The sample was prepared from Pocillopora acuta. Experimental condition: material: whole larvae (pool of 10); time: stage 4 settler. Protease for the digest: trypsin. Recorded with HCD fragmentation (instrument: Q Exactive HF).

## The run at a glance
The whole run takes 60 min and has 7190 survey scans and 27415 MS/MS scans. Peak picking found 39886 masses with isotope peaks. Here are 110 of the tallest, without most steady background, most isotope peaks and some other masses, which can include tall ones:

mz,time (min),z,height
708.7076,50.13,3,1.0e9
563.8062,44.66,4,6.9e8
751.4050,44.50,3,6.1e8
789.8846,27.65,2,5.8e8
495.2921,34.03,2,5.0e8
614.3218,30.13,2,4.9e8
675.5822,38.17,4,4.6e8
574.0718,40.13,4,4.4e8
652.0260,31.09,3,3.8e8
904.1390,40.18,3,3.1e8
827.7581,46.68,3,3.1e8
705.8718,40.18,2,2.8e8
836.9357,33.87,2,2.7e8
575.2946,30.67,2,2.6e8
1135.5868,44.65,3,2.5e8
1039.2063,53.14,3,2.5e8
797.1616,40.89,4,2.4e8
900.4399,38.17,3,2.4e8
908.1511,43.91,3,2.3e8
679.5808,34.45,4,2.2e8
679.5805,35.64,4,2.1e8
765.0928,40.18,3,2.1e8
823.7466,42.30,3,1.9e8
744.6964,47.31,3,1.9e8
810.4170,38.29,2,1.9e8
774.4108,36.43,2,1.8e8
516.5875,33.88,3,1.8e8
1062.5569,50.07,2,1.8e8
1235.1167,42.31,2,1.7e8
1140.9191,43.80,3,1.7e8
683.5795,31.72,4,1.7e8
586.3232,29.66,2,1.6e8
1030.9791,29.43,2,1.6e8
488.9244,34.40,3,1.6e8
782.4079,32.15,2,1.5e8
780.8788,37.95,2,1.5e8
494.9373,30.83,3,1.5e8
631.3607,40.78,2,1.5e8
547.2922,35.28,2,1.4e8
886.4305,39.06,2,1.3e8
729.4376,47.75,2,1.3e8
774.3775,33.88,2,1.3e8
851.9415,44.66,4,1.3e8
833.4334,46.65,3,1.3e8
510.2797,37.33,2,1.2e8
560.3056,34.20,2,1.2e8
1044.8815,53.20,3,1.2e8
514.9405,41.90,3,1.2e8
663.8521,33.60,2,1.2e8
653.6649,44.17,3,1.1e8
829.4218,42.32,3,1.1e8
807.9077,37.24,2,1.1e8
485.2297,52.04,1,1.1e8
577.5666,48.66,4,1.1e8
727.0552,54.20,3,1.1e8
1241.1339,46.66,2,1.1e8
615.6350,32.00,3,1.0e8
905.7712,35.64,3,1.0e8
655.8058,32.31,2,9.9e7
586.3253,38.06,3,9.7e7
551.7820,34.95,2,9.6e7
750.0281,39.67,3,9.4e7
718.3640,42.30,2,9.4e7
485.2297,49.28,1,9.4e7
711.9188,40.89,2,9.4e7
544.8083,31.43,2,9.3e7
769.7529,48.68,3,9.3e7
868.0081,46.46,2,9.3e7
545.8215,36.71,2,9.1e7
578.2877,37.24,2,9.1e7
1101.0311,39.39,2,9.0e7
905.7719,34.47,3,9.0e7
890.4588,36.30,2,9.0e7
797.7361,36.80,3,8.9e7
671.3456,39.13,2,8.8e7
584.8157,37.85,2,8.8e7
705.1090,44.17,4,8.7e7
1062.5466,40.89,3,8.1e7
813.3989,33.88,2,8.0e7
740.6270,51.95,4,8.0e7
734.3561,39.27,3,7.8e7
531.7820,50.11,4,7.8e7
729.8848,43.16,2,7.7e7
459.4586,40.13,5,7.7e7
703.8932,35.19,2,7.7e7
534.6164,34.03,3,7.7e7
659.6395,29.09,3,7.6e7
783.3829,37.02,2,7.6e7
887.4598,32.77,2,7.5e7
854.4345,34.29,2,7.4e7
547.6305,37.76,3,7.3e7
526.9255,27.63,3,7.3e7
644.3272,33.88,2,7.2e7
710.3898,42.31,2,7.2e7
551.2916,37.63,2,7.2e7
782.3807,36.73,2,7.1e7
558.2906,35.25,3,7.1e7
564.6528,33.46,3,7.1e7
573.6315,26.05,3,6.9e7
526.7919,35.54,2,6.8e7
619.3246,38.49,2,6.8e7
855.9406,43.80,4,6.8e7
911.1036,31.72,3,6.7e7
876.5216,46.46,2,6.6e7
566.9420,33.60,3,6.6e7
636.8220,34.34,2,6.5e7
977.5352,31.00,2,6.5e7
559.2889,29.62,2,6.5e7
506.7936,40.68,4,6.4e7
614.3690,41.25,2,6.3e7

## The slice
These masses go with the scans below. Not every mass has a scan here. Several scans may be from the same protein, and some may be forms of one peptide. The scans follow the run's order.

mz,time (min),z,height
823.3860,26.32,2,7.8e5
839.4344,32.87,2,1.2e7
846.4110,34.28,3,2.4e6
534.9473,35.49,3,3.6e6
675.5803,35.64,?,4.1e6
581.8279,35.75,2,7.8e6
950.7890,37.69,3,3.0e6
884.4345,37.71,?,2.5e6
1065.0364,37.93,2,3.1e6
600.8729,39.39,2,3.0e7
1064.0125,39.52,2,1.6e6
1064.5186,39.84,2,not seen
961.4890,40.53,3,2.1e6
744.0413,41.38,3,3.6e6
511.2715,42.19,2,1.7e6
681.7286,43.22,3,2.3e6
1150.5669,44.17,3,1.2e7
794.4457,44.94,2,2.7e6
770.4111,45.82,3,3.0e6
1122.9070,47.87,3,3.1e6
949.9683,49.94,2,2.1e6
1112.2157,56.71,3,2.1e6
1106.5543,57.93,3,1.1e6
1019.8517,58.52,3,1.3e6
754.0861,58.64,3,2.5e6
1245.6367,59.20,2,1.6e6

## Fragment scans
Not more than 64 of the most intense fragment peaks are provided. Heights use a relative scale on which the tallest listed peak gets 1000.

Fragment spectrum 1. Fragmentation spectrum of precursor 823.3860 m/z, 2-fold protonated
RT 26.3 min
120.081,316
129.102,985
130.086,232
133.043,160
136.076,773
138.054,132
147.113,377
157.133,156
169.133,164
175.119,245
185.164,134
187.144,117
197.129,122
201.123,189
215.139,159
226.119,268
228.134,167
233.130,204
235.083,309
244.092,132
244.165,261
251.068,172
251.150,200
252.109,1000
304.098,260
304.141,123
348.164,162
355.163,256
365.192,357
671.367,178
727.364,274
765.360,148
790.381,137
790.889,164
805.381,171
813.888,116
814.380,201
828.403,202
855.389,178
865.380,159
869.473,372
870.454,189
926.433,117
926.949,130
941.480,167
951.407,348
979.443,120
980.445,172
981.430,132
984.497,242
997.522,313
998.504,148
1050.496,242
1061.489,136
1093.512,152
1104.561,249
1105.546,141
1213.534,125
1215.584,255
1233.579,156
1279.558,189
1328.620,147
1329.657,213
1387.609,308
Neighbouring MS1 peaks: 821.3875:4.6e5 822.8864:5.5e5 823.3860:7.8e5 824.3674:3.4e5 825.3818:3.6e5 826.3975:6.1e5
What it could be:
#1 NHIADIDEAIEEM[+15.9949]K via the M+2 peak (0.99)
Source protein: Transcriptional coactivator p15 (PC4) C-terminal domain-containing protein (pdam_00015018, A0A3M6T5T5, Pocillopora damicornis)
Peak assignments: 147.113 is y1, 1093.512 is y9, 1279.558 is y11, 765.360 is y13++, 252.109 is b2, 365.192 is b3, 979.443 is b9, 129.102 is y1-H2O, 130.086 is y1-NH3, 235.083 is b2-NH3, 348.164 is b3-NH3, 790.381 is precursor-CH4SO++, 790.889 is precursor-CH4SO++ isotope, 980.445 is b9 isotope

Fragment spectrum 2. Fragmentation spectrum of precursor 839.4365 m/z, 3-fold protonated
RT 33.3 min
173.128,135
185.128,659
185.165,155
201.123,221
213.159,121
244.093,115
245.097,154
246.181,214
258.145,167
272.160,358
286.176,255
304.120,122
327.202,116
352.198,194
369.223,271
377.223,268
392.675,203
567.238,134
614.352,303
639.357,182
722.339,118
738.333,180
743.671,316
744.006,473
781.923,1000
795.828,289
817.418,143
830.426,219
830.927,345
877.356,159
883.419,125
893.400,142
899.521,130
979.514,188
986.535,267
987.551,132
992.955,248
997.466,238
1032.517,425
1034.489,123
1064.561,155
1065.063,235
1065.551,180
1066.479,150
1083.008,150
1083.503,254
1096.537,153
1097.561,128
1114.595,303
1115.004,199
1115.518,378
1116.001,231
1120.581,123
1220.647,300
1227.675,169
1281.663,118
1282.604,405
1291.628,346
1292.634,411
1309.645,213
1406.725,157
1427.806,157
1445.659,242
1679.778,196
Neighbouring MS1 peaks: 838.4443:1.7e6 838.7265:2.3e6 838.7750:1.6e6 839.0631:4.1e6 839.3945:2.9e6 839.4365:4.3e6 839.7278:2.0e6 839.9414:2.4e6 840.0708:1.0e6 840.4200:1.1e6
What it could be:
#1 TGVQ[+0.9840]GLGEAC[+57.0215]ISLIQSGGAVQSRPK via the M+2 peak (0.50)
#2 TGVQGLGEAC[+57.0215]ISLIQSGGAVQSRPK via the M+3 peak (0.40)
The 1 Da shift has two readings: isotope or deamidation.
Source protein: FERM domain-containing protein (pdam_00014226, A0A3M6UGJ7, Pocillopora damicornis)
Peak assignments (best match): 899.521 is y9, 986.535 is y10, 1114.595 is y11, 1227.675 is y12, 614.352 is y12++, 1427.806 is y14, 979.514 is y19++, 1064.561 is y21++, 258.145 is b3, 1097.561 is y11-NH3, 1120.581 is y22-NH3++, 1065.063 is y21++ isotope

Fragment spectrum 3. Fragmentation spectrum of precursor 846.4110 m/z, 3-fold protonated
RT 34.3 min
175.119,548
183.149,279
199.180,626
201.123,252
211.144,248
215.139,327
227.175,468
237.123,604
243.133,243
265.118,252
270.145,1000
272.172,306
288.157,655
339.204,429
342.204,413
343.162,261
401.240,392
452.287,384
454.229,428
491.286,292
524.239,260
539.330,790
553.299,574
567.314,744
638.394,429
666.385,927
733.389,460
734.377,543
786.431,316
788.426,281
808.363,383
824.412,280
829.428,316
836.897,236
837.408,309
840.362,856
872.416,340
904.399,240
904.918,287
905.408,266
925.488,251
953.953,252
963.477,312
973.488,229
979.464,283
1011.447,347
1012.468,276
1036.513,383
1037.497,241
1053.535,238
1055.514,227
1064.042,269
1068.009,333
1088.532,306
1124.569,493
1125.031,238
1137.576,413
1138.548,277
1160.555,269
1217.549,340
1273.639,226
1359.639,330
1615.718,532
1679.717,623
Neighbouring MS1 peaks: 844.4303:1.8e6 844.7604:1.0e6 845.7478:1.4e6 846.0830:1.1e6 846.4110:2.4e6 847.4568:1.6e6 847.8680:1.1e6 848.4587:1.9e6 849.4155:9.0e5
What it could be:
#1 SSILLDVKPWDDETDM[+15.9949]KELER via the M+2 peak (0.45)
#2 SSIILDVKPWDDETDM[+15.9949]KELER via the M+2 peak (0.45)
The sequence fits with Ile and with Leu.
Source protein: Elongation factor 1-beta (pdam_00004461, A0A3M6URP3, Pocillopora damicornis)
Peak assignments (best match): 175.119 is y1, 1037.497 is y8, 1679.717 is y13, 840.362 is y13++, 904.399 is y14++, 953.953 is y15++, 1011.447 is y16++, 1068.009 is y17++, 288.157 is b3, 401.240 is b4, 1615.718 is y13-CH4SO, 808.363 is y13-CH4SO++, 872.416 is y14-CH4SO++, 979.464 is y16-CH4SO++, 270.145 is b3-H2O, 824.412 is precursor-CH4SO+++, 342.204 is internal-LLD

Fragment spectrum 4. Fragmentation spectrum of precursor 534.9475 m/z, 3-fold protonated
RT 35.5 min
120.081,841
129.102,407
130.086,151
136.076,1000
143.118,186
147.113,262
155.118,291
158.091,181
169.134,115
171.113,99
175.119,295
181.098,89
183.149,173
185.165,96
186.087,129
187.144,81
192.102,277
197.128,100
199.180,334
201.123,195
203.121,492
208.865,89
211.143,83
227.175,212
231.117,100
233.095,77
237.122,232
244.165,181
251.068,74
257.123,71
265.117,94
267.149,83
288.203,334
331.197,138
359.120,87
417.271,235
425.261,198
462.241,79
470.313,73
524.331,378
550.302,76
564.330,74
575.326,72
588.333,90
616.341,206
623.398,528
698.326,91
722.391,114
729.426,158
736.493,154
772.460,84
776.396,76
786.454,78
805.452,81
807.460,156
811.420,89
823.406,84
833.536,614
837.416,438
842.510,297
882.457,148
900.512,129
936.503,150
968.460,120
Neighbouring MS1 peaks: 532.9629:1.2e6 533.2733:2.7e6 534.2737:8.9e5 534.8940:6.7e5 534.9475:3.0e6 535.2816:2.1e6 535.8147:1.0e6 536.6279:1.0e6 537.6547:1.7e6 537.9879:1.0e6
What it could be:
#1 YTQDDFPIVVHLR (0.75)
#2 something else (0.25)
Peak assignments: 175.119 is y1, 288.203 is y2, 425.261 is y3, 524.331 is y4, 623.398 is y5, 833.536 is y7, 417.271 is y7++, 265.117 is b2, 158.091 is y1-NH3, 237.122 is a2, 359.120 is internal-QDD, 120.081 is Imm-F, 136.076 is Imm-Y

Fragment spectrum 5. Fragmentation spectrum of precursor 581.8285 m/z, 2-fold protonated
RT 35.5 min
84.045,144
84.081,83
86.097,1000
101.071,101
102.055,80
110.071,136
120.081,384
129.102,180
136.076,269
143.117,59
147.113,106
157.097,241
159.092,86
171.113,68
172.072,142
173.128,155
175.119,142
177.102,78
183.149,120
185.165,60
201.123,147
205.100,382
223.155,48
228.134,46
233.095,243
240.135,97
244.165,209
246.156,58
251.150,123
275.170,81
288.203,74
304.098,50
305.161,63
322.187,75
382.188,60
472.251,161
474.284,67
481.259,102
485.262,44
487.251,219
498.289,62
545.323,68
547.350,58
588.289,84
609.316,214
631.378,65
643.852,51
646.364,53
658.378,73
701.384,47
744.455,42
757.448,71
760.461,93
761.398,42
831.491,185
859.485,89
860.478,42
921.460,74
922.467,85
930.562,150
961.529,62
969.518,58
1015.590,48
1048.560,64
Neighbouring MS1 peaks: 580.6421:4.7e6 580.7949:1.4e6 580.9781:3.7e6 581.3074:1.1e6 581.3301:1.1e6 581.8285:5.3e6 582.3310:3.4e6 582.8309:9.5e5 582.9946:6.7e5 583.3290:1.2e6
What it could be:
#1 TMVANVSSLLK (0.99)
Source protein: FERM domain-containing protein (pdam_00014226, A0A3M6UGJ7, Pocillopora damicornis)
Peak assignments: 147.113 is y1, 547.350 is y5, 760.461 is y7, 831.491 is y8, 930.562 is y9, 233.095 is b2, 129.102 is y1-H2O, 205.100 is a2, 84.081 is Imm-K-NH3, 86.097 is Imm-L/I
Apparently also in the isolation window: HLMVQPLGYLTPDAGK, 3+, precursor 580.64. Ions: 251.150 is b2, 275.170 is y3, 382.188 is b3, 481.259 is b4, 487.251 is y5, 609.316 is b5, 701.384 is y7

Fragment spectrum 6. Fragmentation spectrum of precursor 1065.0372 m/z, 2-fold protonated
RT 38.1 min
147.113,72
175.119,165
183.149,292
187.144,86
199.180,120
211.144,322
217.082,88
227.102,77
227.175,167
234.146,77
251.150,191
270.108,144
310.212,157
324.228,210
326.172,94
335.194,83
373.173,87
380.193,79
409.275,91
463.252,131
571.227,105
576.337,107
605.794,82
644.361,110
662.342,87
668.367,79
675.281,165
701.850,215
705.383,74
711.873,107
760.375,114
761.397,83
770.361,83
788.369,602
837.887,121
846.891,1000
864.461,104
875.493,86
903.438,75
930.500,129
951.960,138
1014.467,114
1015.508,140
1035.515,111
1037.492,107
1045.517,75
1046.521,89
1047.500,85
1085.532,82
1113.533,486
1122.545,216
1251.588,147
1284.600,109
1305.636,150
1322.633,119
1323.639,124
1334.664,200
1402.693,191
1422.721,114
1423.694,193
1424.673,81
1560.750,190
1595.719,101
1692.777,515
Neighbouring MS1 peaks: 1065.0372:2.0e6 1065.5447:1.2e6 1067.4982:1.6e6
What it could be:
#1 LLPLPGDTAESC[+57.0215]GLELGATSK (0.90)
Source protein: FERM domain-containing protein (pdam_00014226, A0A3M6UGJ7, Pocillopora damicornis)
Peak assignments: 147.113 is y1, 234.146 is y2, 335.194 is y3, 463.252 is y5, 576.337 is y6, 705.383 is y7, 875.493 is y9, 1035.515 is y10, 1122.545 is y11, 1251.588 is y12, 1322.633 is y13, 1423.694 is y14, 1595.719 is y16, 1692.777 is y17, 846.891 is y17++, 903.438 is y18++, 951.960 is y19++, 227.175 is b2, 324.228 is b3, 837.887 is y17-H2O++, 199.180 is a2, 270.108 is internal-PGD, 1323.639 is y13 isotope

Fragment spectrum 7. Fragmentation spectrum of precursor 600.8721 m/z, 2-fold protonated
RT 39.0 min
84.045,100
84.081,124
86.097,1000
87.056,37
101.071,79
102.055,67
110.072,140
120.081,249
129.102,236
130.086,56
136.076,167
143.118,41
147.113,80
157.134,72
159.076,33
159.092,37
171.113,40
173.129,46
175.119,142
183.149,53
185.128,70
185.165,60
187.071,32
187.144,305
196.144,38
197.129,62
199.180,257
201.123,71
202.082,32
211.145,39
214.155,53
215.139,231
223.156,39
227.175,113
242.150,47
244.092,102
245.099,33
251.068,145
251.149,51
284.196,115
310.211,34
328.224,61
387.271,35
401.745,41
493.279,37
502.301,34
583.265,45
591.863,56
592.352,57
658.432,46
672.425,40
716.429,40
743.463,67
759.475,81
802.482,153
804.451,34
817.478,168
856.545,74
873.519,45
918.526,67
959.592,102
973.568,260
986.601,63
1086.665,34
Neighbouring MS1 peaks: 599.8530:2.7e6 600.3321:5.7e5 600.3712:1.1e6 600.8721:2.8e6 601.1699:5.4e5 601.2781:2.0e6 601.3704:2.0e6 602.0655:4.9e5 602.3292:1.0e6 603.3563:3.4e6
What it could be:
#1 TILAPIVFQAK (0.99)
Source protein: Ig-like domain-containing protein (PMEA_00012720, A0AAU9WV08, Pocillopora meandrina)
Peak assignments: 147.113 is y1, 493.279 is y4, 592.352 is y5, 802.482 is y7, 401.745 is y7++, 873.519 is y8, 986.601 is y9, 215.139 is b2, 328.224 is b3, 129.102 is y1-H2O, 130.086 is y1-NH3, 201.123 is y2-NH3, 197.129 is b2-H2O, 310.211 is b3-H2O, 187.144 is a2, 591.863 is precursor-H2O++, 157.134 is internal-LA-CO, 183.149 is internal-PI-CO, 185.128 is internal-LA, 211.145 is internal-PI, 84.045 is Imm-Q-NH3, 84.081 is Imm-K-NH3, 86.097 is Imm-L/I, 101.071 is Imm-Q, 120.081 is Imm-F
Apparently also in the isolation window: ILGVTTLDIVR, 2+, precursor 600.37. Ions: 175.119 is y1, 227.175 is b2, 284.196 is b3, 387.271 is y3, 502.301 is y4, 716.429 is y6, 817.478 is y7, 973.568 is y9

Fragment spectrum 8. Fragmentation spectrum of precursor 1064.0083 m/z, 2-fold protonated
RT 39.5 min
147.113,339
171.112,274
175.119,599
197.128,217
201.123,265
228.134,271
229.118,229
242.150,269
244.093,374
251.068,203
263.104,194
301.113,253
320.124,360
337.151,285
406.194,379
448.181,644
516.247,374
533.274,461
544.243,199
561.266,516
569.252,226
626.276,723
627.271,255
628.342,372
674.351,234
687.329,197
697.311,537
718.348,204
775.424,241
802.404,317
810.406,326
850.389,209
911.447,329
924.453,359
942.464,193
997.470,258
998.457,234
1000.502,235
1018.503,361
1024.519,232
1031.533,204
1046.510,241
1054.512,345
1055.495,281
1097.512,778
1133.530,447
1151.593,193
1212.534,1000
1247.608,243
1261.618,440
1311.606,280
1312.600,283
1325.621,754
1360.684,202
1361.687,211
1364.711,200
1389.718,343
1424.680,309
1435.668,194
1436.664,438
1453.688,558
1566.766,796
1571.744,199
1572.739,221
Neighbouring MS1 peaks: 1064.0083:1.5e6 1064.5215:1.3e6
What it could be:
#1 FGDQILQIDGETLAGYSGDK (0.90)
Source protein: PDZ domain-containing protein (pdam_00008402, A0A3M6TBF7, Pocillopora damicornis)
Peak assignments: 147.113 is y1, 406.194 is y4, 569.252 is y5, 626.276 is y6, 697.311 is y7, 810.406 is y8, 911.447 is y9, 1097.512 is y11, 1212.534 is y12, 1325.621 is y13, 1453.688 is y14, 1566.766 is y15, 320.124 is b3, 448.181 is b4, 561.266 is b5, 674.351 is b6, 802.404 is b7, 1435.668 is y14-H2O, 1436.664 is y14-NH3, 718.348 is y14-H2O++, 544.243 is b5-NH3, 533.274 is a5, 1055.495 is precursor-NH3++, 201.123 is internal-ID-CO, 229.118 is internal-ID, 242.150 is internal-QI, 244.093 is internal-DQ, 301.113 is internal-GDQ

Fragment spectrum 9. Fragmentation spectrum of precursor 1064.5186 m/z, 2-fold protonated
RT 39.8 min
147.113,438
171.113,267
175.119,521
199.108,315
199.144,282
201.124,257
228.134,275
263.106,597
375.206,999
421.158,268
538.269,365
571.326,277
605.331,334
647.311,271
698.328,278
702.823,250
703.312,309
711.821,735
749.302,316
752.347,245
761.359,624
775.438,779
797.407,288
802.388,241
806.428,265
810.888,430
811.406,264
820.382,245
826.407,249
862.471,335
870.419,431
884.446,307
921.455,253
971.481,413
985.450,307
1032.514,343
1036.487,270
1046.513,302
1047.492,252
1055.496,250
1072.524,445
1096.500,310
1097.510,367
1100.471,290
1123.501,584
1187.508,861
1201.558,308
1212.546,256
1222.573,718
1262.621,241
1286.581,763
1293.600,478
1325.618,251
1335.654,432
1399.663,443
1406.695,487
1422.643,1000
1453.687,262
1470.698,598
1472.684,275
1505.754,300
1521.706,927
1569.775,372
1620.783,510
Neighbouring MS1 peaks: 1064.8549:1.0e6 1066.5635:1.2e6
What it could be:
#1 FGDQILQIDGETLAGYSGDK via the M+1 peak (0.70)
#2 something else (0.30)
Source protein: PDZ domain-containing protein (pdam_00008402, A0A3M6TBF7, Pocillopora damicornis), if the peptide is right
Peak assignments: 147.113 is y1, 1097.510 is y11, 1212.546 is y12, 1325.618 is y13, 1453.687 is y14, 1055.496 is precursor-NH3++

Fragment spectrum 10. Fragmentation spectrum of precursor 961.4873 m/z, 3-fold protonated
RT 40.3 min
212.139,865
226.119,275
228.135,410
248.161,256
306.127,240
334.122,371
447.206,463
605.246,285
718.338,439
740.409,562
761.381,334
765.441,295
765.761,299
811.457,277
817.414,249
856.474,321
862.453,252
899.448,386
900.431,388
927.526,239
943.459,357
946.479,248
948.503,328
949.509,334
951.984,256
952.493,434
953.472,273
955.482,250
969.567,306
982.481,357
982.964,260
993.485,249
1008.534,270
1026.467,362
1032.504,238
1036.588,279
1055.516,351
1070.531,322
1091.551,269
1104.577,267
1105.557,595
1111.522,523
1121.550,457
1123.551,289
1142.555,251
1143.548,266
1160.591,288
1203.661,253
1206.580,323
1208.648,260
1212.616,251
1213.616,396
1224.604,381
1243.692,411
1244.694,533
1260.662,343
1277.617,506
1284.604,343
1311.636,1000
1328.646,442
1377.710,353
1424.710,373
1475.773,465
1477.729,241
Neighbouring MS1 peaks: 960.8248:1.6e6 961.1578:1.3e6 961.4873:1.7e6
What it could be:
#1 KLQINC[+57.0215]VIEDDKISTDFLEEEITK via the M+2 peak (0.90)
Source protein: Elongation factor 1-beta (pdam_00004461, A0A3M6URP3, Pocillopora damicornis)
Peak assignments: 248.161 is y2, 1008.534 is y8, 1123.551 is y9, 1224.604 is y10, 1311.636 is y11, 1424.710 is y12, 1142.555 is y19++, 856.474 is b7, 969.567 is b8, 1213.616 is b10, 1328.646 is b11, 1105.557 is y9-H2O, 1206.580 is y10-H2O

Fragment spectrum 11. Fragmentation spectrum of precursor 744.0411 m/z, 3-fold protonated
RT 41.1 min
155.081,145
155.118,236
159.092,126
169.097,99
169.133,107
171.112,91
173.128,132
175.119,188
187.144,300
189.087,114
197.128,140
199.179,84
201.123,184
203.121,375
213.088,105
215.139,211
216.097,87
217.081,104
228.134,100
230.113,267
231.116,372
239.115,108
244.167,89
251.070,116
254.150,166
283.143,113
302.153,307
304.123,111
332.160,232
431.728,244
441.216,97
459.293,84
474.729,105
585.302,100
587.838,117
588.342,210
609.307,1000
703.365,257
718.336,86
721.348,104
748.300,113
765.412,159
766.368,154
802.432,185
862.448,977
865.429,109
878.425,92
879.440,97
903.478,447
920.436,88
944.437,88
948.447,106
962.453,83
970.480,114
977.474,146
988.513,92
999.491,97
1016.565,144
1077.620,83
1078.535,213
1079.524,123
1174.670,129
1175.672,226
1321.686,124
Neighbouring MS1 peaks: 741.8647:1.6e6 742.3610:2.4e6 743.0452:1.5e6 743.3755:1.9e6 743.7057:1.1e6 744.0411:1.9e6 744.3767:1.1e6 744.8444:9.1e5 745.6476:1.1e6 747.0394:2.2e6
What it could be:
#1 TLQIDDSHSVGEILDSVC[+57.0215]LK via the M+1 peak (0.45)
#2 something else (0.55)
Source protein: FERM domain-containing protein (pdam_00014226, A0A3M6UGJ7, Pocillopora damicornis), if the peptide is right
Peak assignments: 721.348 is y6, 215.139 is b2, 878.425 is y16-H2O++, 999.491 is y18-NH3++, 197.128 is b2-H2O, 1078.535 is b10-H2O, 187.144 is a2

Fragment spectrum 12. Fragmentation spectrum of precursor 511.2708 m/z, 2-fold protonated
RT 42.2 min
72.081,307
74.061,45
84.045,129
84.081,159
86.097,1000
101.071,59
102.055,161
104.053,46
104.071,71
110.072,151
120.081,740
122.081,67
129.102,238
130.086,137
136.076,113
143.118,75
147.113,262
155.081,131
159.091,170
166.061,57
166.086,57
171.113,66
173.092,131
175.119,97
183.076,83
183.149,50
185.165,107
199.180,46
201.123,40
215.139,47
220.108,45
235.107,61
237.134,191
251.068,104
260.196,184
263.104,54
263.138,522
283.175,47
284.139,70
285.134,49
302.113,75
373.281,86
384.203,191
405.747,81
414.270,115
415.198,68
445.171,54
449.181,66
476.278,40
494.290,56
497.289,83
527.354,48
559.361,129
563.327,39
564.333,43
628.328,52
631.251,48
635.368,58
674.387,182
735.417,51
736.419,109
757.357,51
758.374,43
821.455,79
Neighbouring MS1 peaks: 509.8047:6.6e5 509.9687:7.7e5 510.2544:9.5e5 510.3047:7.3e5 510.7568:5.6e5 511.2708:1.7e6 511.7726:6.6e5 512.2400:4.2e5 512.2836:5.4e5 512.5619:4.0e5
What it could be:
#1 EAFDWLLK (0.99)
Source protein: Uncharacterized protein (pdam_00000941, A0A3M6T6G9, Pocillopora damicornis)
Peak assignments: 147.113 is y1, 260.196 is y2, 373.281 is y3, 559.361 is y4, 674.387 is y5, 821.455 is y6, 129.102 is y1-H2O, 130.086 is y1-NH3, 183.076 is b2-H2O, 445.171 is b4-H2O, 631.251 is b5-H2O, 102.055 is a1, 173.092 is a2, 235.107 is internal-FD-CO, 263.104 is internal-FD, 302.113 is internal-DW, 415.198 is internal-DWL, 449.181 is internal-FDW, 84.045 is Imm-E-H2O, 84.081 is Imm-K-NH3, 86.097 is Imm-L/I, 120.081 is Imm-F, 159.091 is Imm-W

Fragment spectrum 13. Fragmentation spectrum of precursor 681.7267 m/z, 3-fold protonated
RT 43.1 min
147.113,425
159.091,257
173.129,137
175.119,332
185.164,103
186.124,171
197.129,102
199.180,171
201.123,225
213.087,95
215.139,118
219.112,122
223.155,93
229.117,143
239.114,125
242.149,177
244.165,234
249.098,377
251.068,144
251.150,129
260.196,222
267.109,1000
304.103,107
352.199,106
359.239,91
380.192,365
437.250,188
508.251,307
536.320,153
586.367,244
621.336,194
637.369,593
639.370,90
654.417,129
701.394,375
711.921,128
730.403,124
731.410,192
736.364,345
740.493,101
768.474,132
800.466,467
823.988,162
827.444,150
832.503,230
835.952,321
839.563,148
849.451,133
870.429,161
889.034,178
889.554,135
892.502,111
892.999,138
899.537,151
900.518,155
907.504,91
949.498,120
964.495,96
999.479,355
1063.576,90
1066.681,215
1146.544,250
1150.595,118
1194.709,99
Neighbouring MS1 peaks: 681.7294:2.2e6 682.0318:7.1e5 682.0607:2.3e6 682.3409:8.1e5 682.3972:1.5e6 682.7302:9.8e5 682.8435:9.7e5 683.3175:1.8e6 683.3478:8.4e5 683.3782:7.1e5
What it could be:
#1 [+42.0106]-SHLQLDLQNLVRPNILK (0.99)
Source protein: histidinol-phosphate transaminase (pdam_00012383, A0A3M6TIJ9, Pocillopora damicornis)
Peak assignments: 147.113 is y1, 260.196 is y2, 244.165 is y4++, 1066.681 is y9, 654.417 is y11++, 711.921 is y12++, 768.474 is y13++, 832.503 is y14++, 889.034 is y15++, 267.109 is b2, 380.192 is b3, 508.251 is b4, 621.336 is b5, 736.364 is b6, 849.451 is b7, 730.403 is b12++, 835.952 is b14++, 892.502 is b15++, 823.988 is y14-NH3++, 249.098 is b2-H2O, 827.444 is b14-NH3++, 239.114 is a2, 352.199 is a3, 201.123 is internal-LD-CO, 223.155 is internal-HL-CO, 229.117 is internal-LD, 242.149 is internal-LQ, 251.150 is internal-HL, 892.999 is b15++ isotope

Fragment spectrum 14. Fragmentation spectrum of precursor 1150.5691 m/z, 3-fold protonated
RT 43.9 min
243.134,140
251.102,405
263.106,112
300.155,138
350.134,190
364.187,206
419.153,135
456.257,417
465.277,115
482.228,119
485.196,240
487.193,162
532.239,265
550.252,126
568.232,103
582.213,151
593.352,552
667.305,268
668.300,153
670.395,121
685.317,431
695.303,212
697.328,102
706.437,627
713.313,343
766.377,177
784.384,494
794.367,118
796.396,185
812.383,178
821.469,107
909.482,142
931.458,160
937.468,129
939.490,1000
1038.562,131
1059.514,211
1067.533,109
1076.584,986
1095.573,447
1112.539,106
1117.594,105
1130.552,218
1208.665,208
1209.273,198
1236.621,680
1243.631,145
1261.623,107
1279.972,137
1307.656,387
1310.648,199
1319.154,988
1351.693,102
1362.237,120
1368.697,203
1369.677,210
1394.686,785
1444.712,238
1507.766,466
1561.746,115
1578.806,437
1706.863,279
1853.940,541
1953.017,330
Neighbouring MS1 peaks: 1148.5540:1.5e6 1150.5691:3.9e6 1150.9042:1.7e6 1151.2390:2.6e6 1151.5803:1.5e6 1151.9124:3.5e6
What it could be:
#1 SYIEGYVPSQGDTVVFQALSAC[+57.0215]PSADLPHALR via the M+1 peak (0.99)
Source protein: Elongation factor 1-beta (pdam_00004461, A0A3M6URP3, Pocillopora damicornis)
Peak assignments: 593.352 is y5, 706.437 is y6, 821.469 is y7, 1076.584 is y10, 1236.621 is y11, 1307.656 is y12, 1394.686 is y13, 1507.766 is y14, 1578.806 is y15, 1706.863 is y16, 1853.940 is y17, 1953.017 is y18, 1319.154 is y25++, 1368.697 is y26++, 251.102 is b2, 364.187 is b3, 550.252 is b5, 713.313 is b6, 812.383 is b7, 1261.623 is y24-H2O++, 1310.648 is y25-NH3++, 532.239 is b5-H2O, 695.303 is b6-H2O, 794.367 is b7-H2O, 685.317 is a6, 784.384 is a7, 243.134 is internal-IE, 300.155 is internal-IEG, 350.134 is internal-EGY, 485.196 is internal-PSQGD

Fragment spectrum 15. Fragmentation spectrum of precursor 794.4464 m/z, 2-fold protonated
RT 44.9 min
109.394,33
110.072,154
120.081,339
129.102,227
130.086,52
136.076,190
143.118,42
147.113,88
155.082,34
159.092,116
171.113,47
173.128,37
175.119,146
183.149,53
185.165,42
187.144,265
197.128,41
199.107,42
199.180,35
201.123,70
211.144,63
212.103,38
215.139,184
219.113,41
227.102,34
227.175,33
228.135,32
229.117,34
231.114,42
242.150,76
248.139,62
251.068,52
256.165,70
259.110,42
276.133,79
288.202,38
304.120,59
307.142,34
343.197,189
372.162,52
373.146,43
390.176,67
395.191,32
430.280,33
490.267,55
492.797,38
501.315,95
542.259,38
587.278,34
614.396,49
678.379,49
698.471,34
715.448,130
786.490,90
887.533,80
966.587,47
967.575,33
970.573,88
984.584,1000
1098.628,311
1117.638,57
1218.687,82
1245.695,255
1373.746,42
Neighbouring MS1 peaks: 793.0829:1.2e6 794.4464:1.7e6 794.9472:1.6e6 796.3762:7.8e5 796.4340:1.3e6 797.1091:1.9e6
What it could be:
#1 TLQFNPTATIAAALR (0.99)
Source protein: FERM domain-containing protein (pdam_00014226, A0A3M6UGJ7, Pocillopora damicornis)
Peak assignments: 175.119 is y1, 288.202 is y2, 430.280 is y4, 501.315 is y5, 614.396 is y6, 715.448 is y7, 786.490 is y8, 887.533 is y9, 984.584 is y10, 492.797 is y10++, 1098.628 is y11, 1245.695 is y12, 1373.746 is y13, 215.139 is b2, 343.197 is b3, 490.267 is b4, 678.379 is y13-H2O++, 197.128 is b2-H2O, 587.278 is b5-NH3, 187.144 is a2, 171.113 is internal-PT-CO, 199.107 is internal-PT, 212.103 is internal-NP, 242.150 is internal-LQ, 248.139 is internal-QF-CO, 256.165 is internal-IAA, 276.133 is internal-QF, 390.176 is internal-QFN, 120.081 is Imm-F

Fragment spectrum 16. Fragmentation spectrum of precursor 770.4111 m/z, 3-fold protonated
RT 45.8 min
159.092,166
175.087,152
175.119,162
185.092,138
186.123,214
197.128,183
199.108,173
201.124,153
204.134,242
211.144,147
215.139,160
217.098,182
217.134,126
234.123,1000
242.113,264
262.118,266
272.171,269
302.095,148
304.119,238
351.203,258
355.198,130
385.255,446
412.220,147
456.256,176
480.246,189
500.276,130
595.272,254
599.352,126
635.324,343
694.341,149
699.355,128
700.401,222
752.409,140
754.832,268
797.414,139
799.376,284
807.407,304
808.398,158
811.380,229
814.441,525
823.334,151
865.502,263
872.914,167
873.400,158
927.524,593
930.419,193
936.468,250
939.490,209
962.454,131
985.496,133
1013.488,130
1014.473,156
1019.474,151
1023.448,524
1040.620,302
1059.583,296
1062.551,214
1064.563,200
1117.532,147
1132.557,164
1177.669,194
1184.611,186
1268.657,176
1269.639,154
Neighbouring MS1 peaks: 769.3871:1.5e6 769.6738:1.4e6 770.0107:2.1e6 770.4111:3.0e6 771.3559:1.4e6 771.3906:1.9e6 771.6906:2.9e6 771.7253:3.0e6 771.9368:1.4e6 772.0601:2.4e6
What it could be: unassigned
Seems to contain ions of: NFGEDMTDEGFKELVDEFGK, 3+, precursor 769.68. Ions: 204.134 is y2, 262.118 is b2, 351.203 is y3, 480.246 is y4, 595.272 is y5, 694.341 is y6, 936.468 is y8, 1064.563 is y9, 1268.657 is y11

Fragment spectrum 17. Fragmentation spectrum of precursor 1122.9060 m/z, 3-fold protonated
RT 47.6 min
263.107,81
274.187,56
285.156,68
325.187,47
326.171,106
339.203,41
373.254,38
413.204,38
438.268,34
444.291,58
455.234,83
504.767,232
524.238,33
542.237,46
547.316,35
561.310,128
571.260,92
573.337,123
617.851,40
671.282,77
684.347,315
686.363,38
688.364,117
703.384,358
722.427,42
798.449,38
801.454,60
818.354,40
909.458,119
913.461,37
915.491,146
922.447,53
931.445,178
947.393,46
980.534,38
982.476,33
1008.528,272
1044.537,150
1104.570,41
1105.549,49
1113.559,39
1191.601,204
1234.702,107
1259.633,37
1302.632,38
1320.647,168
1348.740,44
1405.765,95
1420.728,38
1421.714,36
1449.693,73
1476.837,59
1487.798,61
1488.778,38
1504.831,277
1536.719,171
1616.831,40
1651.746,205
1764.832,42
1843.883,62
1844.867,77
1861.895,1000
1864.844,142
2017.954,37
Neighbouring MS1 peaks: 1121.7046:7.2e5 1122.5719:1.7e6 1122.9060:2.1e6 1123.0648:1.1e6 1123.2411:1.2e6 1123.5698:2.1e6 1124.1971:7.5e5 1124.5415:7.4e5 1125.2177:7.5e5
What it could be:
#1 TGFHQLPQVILNGVPIDSEEFENLDEAVVR via the M+1 peak (0.99)
Source protein: Uncharacterized protein (pdam_00000941, A0A3M6T6G9, Pocillopora damicornis)
Peak assignments: 274.187 is y2, 373.254 is y3, 444.291 is y4, 573.337 is y5, 688.364 is y6, 801.454 is y7, 915.491 is y8, 1044.537 is y9, 1191.601 is y10, 1320.647 is y11, 1449.693 is y12, 1536.719 is y13, 1651.746 is y14, 1764.832 is y15, 1861.895 is y16, 931.445 is y16++, 571.260 is b5, 684.347 is b6, 909.458 is b8, 455.234 is b8++, 1008.528 is b9, 504.767 is b9++, 561.310 is b10++, 1234.702 is b11, 617.851 is b11++, 1348.740 is b12, 1405.765 is b13, 703.384 is b13++, 1504.831 is b14, 1302.632 is y11-H2O, 1843.883 is y16-H2O, 1844.867 is y16-NH3, 922.447 is y16-H2O++, 1487.798 is b14-NH3, 980.534 is a9, 1476.837 is a14, 285.156 is internal-LNG, 325.187 is internal-PQV, 326.171 is internal-PID, 339.203 is internal-QLP, 413.204 is internal-PIDS, 438.268 is internal-LPQV

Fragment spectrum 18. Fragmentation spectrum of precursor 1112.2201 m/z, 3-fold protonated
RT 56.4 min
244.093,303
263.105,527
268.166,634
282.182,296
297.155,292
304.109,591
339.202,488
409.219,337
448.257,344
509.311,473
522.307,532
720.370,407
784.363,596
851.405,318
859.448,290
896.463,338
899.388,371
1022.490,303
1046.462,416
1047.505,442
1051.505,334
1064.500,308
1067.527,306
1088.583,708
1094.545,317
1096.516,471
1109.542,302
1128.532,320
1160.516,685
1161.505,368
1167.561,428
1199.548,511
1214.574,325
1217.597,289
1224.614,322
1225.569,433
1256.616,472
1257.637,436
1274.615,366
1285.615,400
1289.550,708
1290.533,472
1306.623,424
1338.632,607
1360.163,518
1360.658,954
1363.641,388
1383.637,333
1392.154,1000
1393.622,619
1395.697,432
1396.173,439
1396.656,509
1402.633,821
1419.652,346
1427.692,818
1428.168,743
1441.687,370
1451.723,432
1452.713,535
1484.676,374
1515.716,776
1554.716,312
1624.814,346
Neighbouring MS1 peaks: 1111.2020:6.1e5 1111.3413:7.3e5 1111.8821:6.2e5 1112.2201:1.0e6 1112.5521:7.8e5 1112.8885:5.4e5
What it could be:
#1 VLGPLAGNTLFTEDDFKLLENFDM[+15.9949]DLYAR via the M+1 peak (0.99)
Source protein: Uncharacterized protein (pdam_00000941, A0A3M6T6G9, Pocillopora damicornis)
Peak assignments: 409.219 is y3, 522.307 is y4, 784.363 is y6, 899.388 is y7, 1046.462 is y8, 1160.516 is y9, 1289.550 is y10, 1402.633 is y11, 1515.716 is y12, 1199.548 is y19++, 1306.623 is y21++, 1363.641 is y22++, 1392.154 is y23++, 1427.692 is y24++, 720.370 is y6-CH4SO, 1338.632 is y11-CH4SO, 1451.723 is y12-CH4SO, 1274.615 is y21-CH4SO++, 1383.637 is y23-NH3++, 268.166 is internal-LGP, 282.182 is internal-PLA, 339.202 is internal-GPLA

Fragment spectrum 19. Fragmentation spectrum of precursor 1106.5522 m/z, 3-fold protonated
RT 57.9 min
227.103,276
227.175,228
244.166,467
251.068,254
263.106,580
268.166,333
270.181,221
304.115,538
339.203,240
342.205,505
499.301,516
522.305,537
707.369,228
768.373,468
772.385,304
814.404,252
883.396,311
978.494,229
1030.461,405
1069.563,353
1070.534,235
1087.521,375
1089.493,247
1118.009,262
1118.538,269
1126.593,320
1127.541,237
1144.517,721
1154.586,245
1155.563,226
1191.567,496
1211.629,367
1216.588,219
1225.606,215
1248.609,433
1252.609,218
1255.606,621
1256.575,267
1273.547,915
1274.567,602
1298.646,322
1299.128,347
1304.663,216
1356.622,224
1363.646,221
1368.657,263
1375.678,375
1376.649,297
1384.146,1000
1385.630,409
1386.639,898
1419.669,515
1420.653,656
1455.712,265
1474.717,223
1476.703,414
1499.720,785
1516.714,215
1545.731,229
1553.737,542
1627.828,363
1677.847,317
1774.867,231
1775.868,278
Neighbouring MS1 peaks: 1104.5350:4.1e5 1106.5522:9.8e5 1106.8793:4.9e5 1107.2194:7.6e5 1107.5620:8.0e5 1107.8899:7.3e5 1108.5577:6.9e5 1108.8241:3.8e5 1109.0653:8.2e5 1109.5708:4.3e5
What it could be:
#1 VLGPLAGNTLFTEDDFKLLENFDMDLYAR (0.99)
Source protein: Uncharacterized protein (pdam_00000941, A0A3M6T6G9, Pocillopora damicornis)
Peak assignments: 522.305 is y4, 768.373 is y6, 883.396 is y7, 1030.461 is y8, 1144.517 is y9, 1273.547 is y10, 1386.639 is y11, 1499.720 is y12, 1627.828 is y13, 814.404 is y13++, 1774.867 is y14, 1118.009 is y18++, 1191.567 is y19++, 1384.146 is y23++, 1419.669 is y24++, 270.181 is b3, 268.166 is internal-LGP, 339.203 is internal-GPLA, 1775.868 is y14 isotope

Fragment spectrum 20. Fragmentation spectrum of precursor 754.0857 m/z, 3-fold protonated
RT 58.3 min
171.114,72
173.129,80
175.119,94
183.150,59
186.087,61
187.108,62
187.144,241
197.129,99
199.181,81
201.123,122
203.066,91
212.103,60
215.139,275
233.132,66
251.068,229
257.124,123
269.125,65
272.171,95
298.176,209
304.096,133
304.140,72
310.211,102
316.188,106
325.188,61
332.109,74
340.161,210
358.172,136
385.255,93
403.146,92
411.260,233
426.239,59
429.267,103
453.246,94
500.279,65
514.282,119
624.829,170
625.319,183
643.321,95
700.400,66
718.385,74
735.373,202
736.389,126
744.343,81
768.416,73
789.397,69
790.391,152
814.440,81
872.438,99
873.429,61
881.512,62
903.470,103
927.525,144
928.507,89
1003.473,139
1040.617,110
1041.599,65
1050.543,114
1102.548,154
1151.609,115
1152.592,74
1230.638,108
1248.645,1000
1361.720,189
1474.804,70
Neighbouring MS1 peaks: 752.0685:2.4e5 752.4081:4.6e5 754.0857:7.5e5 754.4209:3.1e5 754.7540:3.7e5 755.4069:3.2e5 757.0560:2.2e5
What it could be:
#1 AGQTITLTIIPTFIFEHMVK (0.99)
Source protein: PDZ domain-containing protein (pdam_00008402, A0A3M6TBF7, Pocillopora damicornis)
Peak assignments: 514.282 is y4, 643.321 is y5, 790.391 is y6, 903.470 is y7, 1050.543 is y8, 1151.609 is y9, 1248.645 is y10, 624.829 is y10++, 1361.720 is y11, 1474.804 is y12, 257.124 is b3, 358.172 is b4, 625.319 is y5-H2O, 1230.638 is y10-H2O, 340.161 is b4-H2O, 453.246 is b5-H2O, 768.416 is b8-H2O, 881.512 is b9-H2O, 298.176 is internal-TIT-H2O, 316.188 is internal-TIT, 429.267 is internal-TITL, 735.373 is internal-PTFIFE

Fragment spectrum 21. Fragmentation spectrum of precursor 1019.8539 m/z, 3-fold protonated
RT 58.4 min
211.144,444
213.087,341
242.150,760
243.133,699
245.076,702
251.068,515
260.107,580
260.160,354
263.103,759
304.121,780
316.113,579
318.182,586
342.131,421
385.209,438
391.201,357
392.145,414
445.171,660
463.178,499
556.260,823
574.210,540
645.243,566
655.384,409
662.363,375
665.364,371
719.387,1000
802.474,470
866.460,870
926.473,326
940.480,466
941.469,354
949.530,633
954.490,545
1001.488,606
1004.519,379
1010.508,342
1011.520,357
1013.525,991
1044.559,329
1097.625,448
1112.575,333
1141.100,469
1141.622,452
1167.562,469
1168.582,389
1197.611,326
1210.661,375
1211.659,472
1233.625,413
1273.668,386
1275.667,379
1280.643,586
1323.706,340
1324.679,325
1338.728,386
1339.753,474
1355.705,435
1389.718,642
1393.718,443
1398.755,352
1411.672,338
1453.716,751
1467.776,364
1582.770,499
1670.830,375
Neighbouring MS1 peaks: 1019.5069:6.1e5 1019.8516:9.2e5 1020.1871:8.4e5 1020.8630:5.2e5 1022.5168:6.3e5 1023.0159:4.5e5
What it could be:
#1 GIFVFTPDPTVTSIEPDEVFFGGGLM[+15.9949]LR (0.90)
Source protein: Sema domain-containing protein (pdam_00005477, A0A3M6TAE9, Pocillopora damicornis)
Peak assignments: 662.363 is y6, 719.387 is y7, 866.460 is y8, 1013.525 is y9, 1112.575 is y10, 1453.716 is y13, 1582.770 is y14, 318.182 is b3, 665.364 is b6, 1275.667 is b12, 949.530 is y9-CH4SO, 1389.718 is y13-CH4SO

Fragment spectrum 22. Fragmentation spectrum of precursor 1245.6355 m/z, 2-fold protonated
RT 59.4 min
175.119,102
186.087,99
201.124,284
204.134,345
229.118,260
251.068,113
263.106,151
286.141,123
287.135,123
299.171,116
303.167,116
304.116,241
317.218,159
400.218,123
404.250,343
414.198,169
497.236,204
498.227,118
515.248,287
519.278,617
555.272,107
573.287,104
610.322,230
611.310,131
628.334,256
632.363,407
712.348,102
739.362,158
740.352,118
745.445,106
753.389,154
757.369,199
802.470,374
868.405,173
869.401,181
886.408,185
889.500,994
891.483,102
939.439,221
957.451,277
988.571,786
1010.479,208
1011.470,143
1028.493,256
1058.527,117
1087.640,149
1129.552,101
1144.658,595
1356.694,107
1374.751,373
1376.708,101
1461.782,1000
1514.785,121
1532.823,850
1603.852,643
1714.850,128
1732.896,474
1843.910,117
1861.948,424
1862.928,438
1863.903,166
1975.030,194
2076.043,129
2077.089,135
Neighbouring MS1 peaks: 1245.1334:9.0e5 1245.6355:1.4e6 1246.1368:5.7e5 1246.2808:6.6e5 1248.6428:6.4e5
What it could be:
#1 DLGQTLEEAASETGVVSGLIDSIGK via the M+1 peak (0.99)
Source protein: FERM domain-containing protein (pdam_00014226, A0A3M6UGJ7, Pocillopora damicornis)
Peak assignments: 204.134 is y2, 317.218 is y3, 404.250 is y4, 519.278 is y5, 632.363 is y6, 745.445 is y7, 802.470 is y8, 889.500 is y9, 988.571 is y10, 1087.640 is y11, 1144.658 is y12, 1374.751 is y14, 1461.782 is y15, 1532.823 is y16, 1603.852 is y17, 1732.896 is y18, 1861.948 is y19, 1975.030 is y20, 229.118 is b2, 286.141 is b3, 414.198 is b4, 515.248 is b5, 628.334 is b6, 757.369 is b7, 886.408 is b8, 957.451 is b9, 1028.493 is b10, 1843.910 is y19-H2O, 497.236 is b5-H2O, 498.227 is b5-NH3, 610.322 is b6-H2O, 611.310 is b6-NH3, 739.362 is b7-H2O, 740.352 is b7-NH3, 868.405 is b8-H2O, 869.401 is b8-NH3, 939.439 is b9-H2O, 1010.479 is b10-H2O, 1011.470 is b10-NH3, 201.124 is a2, 186.087 is internal-GQ, 287.135 is internal-GQT, 299.171 is internal-LGQ, 400.218 is internal-LGQT

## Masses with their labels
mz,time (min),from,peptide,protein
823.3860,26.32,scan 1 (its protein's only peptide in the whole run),NHIADIDEAIEEM[+15.9949]K via the M+2 peak,Transcriptional coactivator p15 (PC4) C-terminal domain-containing protein (A0A3M6T5T5) (rests on one peptide)
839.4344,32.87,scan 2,TGVQ[+0.9840]GLGEAC[+57.0215]ISLIQSGGAVQSRPK via the M+2 peak (uncertain),FERM domain-containing protein (A0A3M6UGJ7)
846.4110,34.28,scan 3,SSILLDVKPWDDETDM[+15.9949]KELER via the M+2 peak (I or L uncertain),Elongation factor 1-beta (A0A3M6URP3)
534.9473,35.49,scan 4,YTQDDFPIVVHLR (uncertain),-
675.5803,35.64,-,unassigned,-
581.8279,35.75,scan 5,TMVANVSSLLK,FERM domain-containing protein (A0A3M6UGJ7)
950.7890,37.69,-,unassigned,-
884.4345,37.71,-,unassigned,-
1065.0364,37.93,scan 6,LLPLPGDTAESC[+57.0215]GLELGATSK,FERM domain-containing protein (A0A3M6UGJ7)
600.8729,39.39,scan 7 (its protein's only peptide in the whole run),TILAPIVFQAK,Ig-like domain-containing protein (A0AAU9WV08) (rests on one peptide)
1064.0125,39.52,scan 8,FGDQILQIDGETLAGYSGDK,PDZ domain-containing protein (A0A3M6TBF7)
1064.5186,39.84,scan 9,FGDQILQIDGETLAGYSGDK via the M+1 peak (uncertain),"PDZ domain-containing protein (A0A3M6TBF7), if the peptide is right"
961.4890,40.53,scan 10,KLQINC[+57.0215]VIEDDKISTDFLEEEITK via the M+2 peak,Elongation factor 1-beta (A0A3M6URP3)
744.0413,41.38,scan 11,TLQIDDSHSVGEILDSVC[+57.0215]LK via the M+1 peak (only a guess),"FERM domain-containing protein (A0A3M6UGJ7), if the peptide is right"
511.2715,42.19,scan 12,EAFDWLLK,Uncharacterized protein (A0A3M6T6G9)
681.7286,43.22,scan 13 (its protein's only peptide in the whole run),[+42.0106]-SHLQLDLQNLVRPNILK,histidinol-phosphate transaminase (A0A3M6TIJ9) (rests on one peptide)
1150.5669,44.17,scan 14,SYIEGYVPSQGDTVVFQALSAC[+57.0215]PSADLPHALR via the M+1 peak,Elongation factor 1-beta (A0A3M6URP3)
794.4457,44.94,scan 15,TLQFNPTATIAAALR,FERM domain-containing protein (A0A3M6UGJ7)
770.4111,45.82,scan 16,unassigned,-
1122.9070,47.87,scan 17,TGFHQLPQVILNGVPIDSEEFENLDEAVVR via the M+1 peak,Uncharacterized protein (A0A3M6T6G9)
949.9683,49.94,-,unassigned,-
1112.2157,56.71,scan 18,VLGPLAGNTLFTEDDFKLLENFDM[+15.9949]DLYAR via the M+1 peak,Uncharacterized protein (A0A3M6T6G9)
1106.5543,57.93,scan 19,VLGPLAGNTLFTEDDFKLLENFDMDLYAR,Uncharacterized protein (A0A3M6T6G9)
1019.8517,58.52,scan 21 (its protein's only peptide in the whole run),GIFVFTPDPTVTSIEPDEVFFGGGLM[+15.9949]LR,Sema domain-containing protein (A0A3M6TAE9) (rests on one peptide)
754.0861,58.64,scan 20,AGQTITLTIIPTFIFEHMVK,PDZ domain-containing protein (A0A3M6TBF7)
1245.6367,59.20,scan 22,DLGQTLEEAASETGVVSGLIDSIGK via the M+1 peak,FERM domain-containing protein (A0A3M6UGJ7)

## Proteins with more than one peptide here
- Scans 2, 5, 6, 15 and 22: 5 peptides of FERM domain-containing protein (pdam_00014226, A0A3M6UGJ7, Pocillopora damicornis). These scans cover residues 17-31, 1089-1109, 1787-1811, 1903-1927 and 2106-2116 of its 2520 residues. Scan 11 may belong here too.
- Scans 3, 10 and 14: 3 peptides of Elongation factor 1-beta (pdam_00004461, A0A3M6URP3, Pocillopora damicornis). These scans cover residues 23-54, 138-158 and 184-207 of its 223 residues.
- Scans 8 and 20: 2 peptides of PDZ domain-containing protein (pdam_00008402, A0A3M6TBF7, Pocillopora damicornis). These scans cover residues 159-178 and 266-285 of its 303 residues. Scan 9 may belong here too.
- Scans 12, 17, 18 and 19: 3 peptides of Uncharacterized protein (pdam_00000941, A0A3M6T6G9, Pocillopora damicornis). These scans cover residues 593-600, 653-682 and 931-959 of its 1483 residues.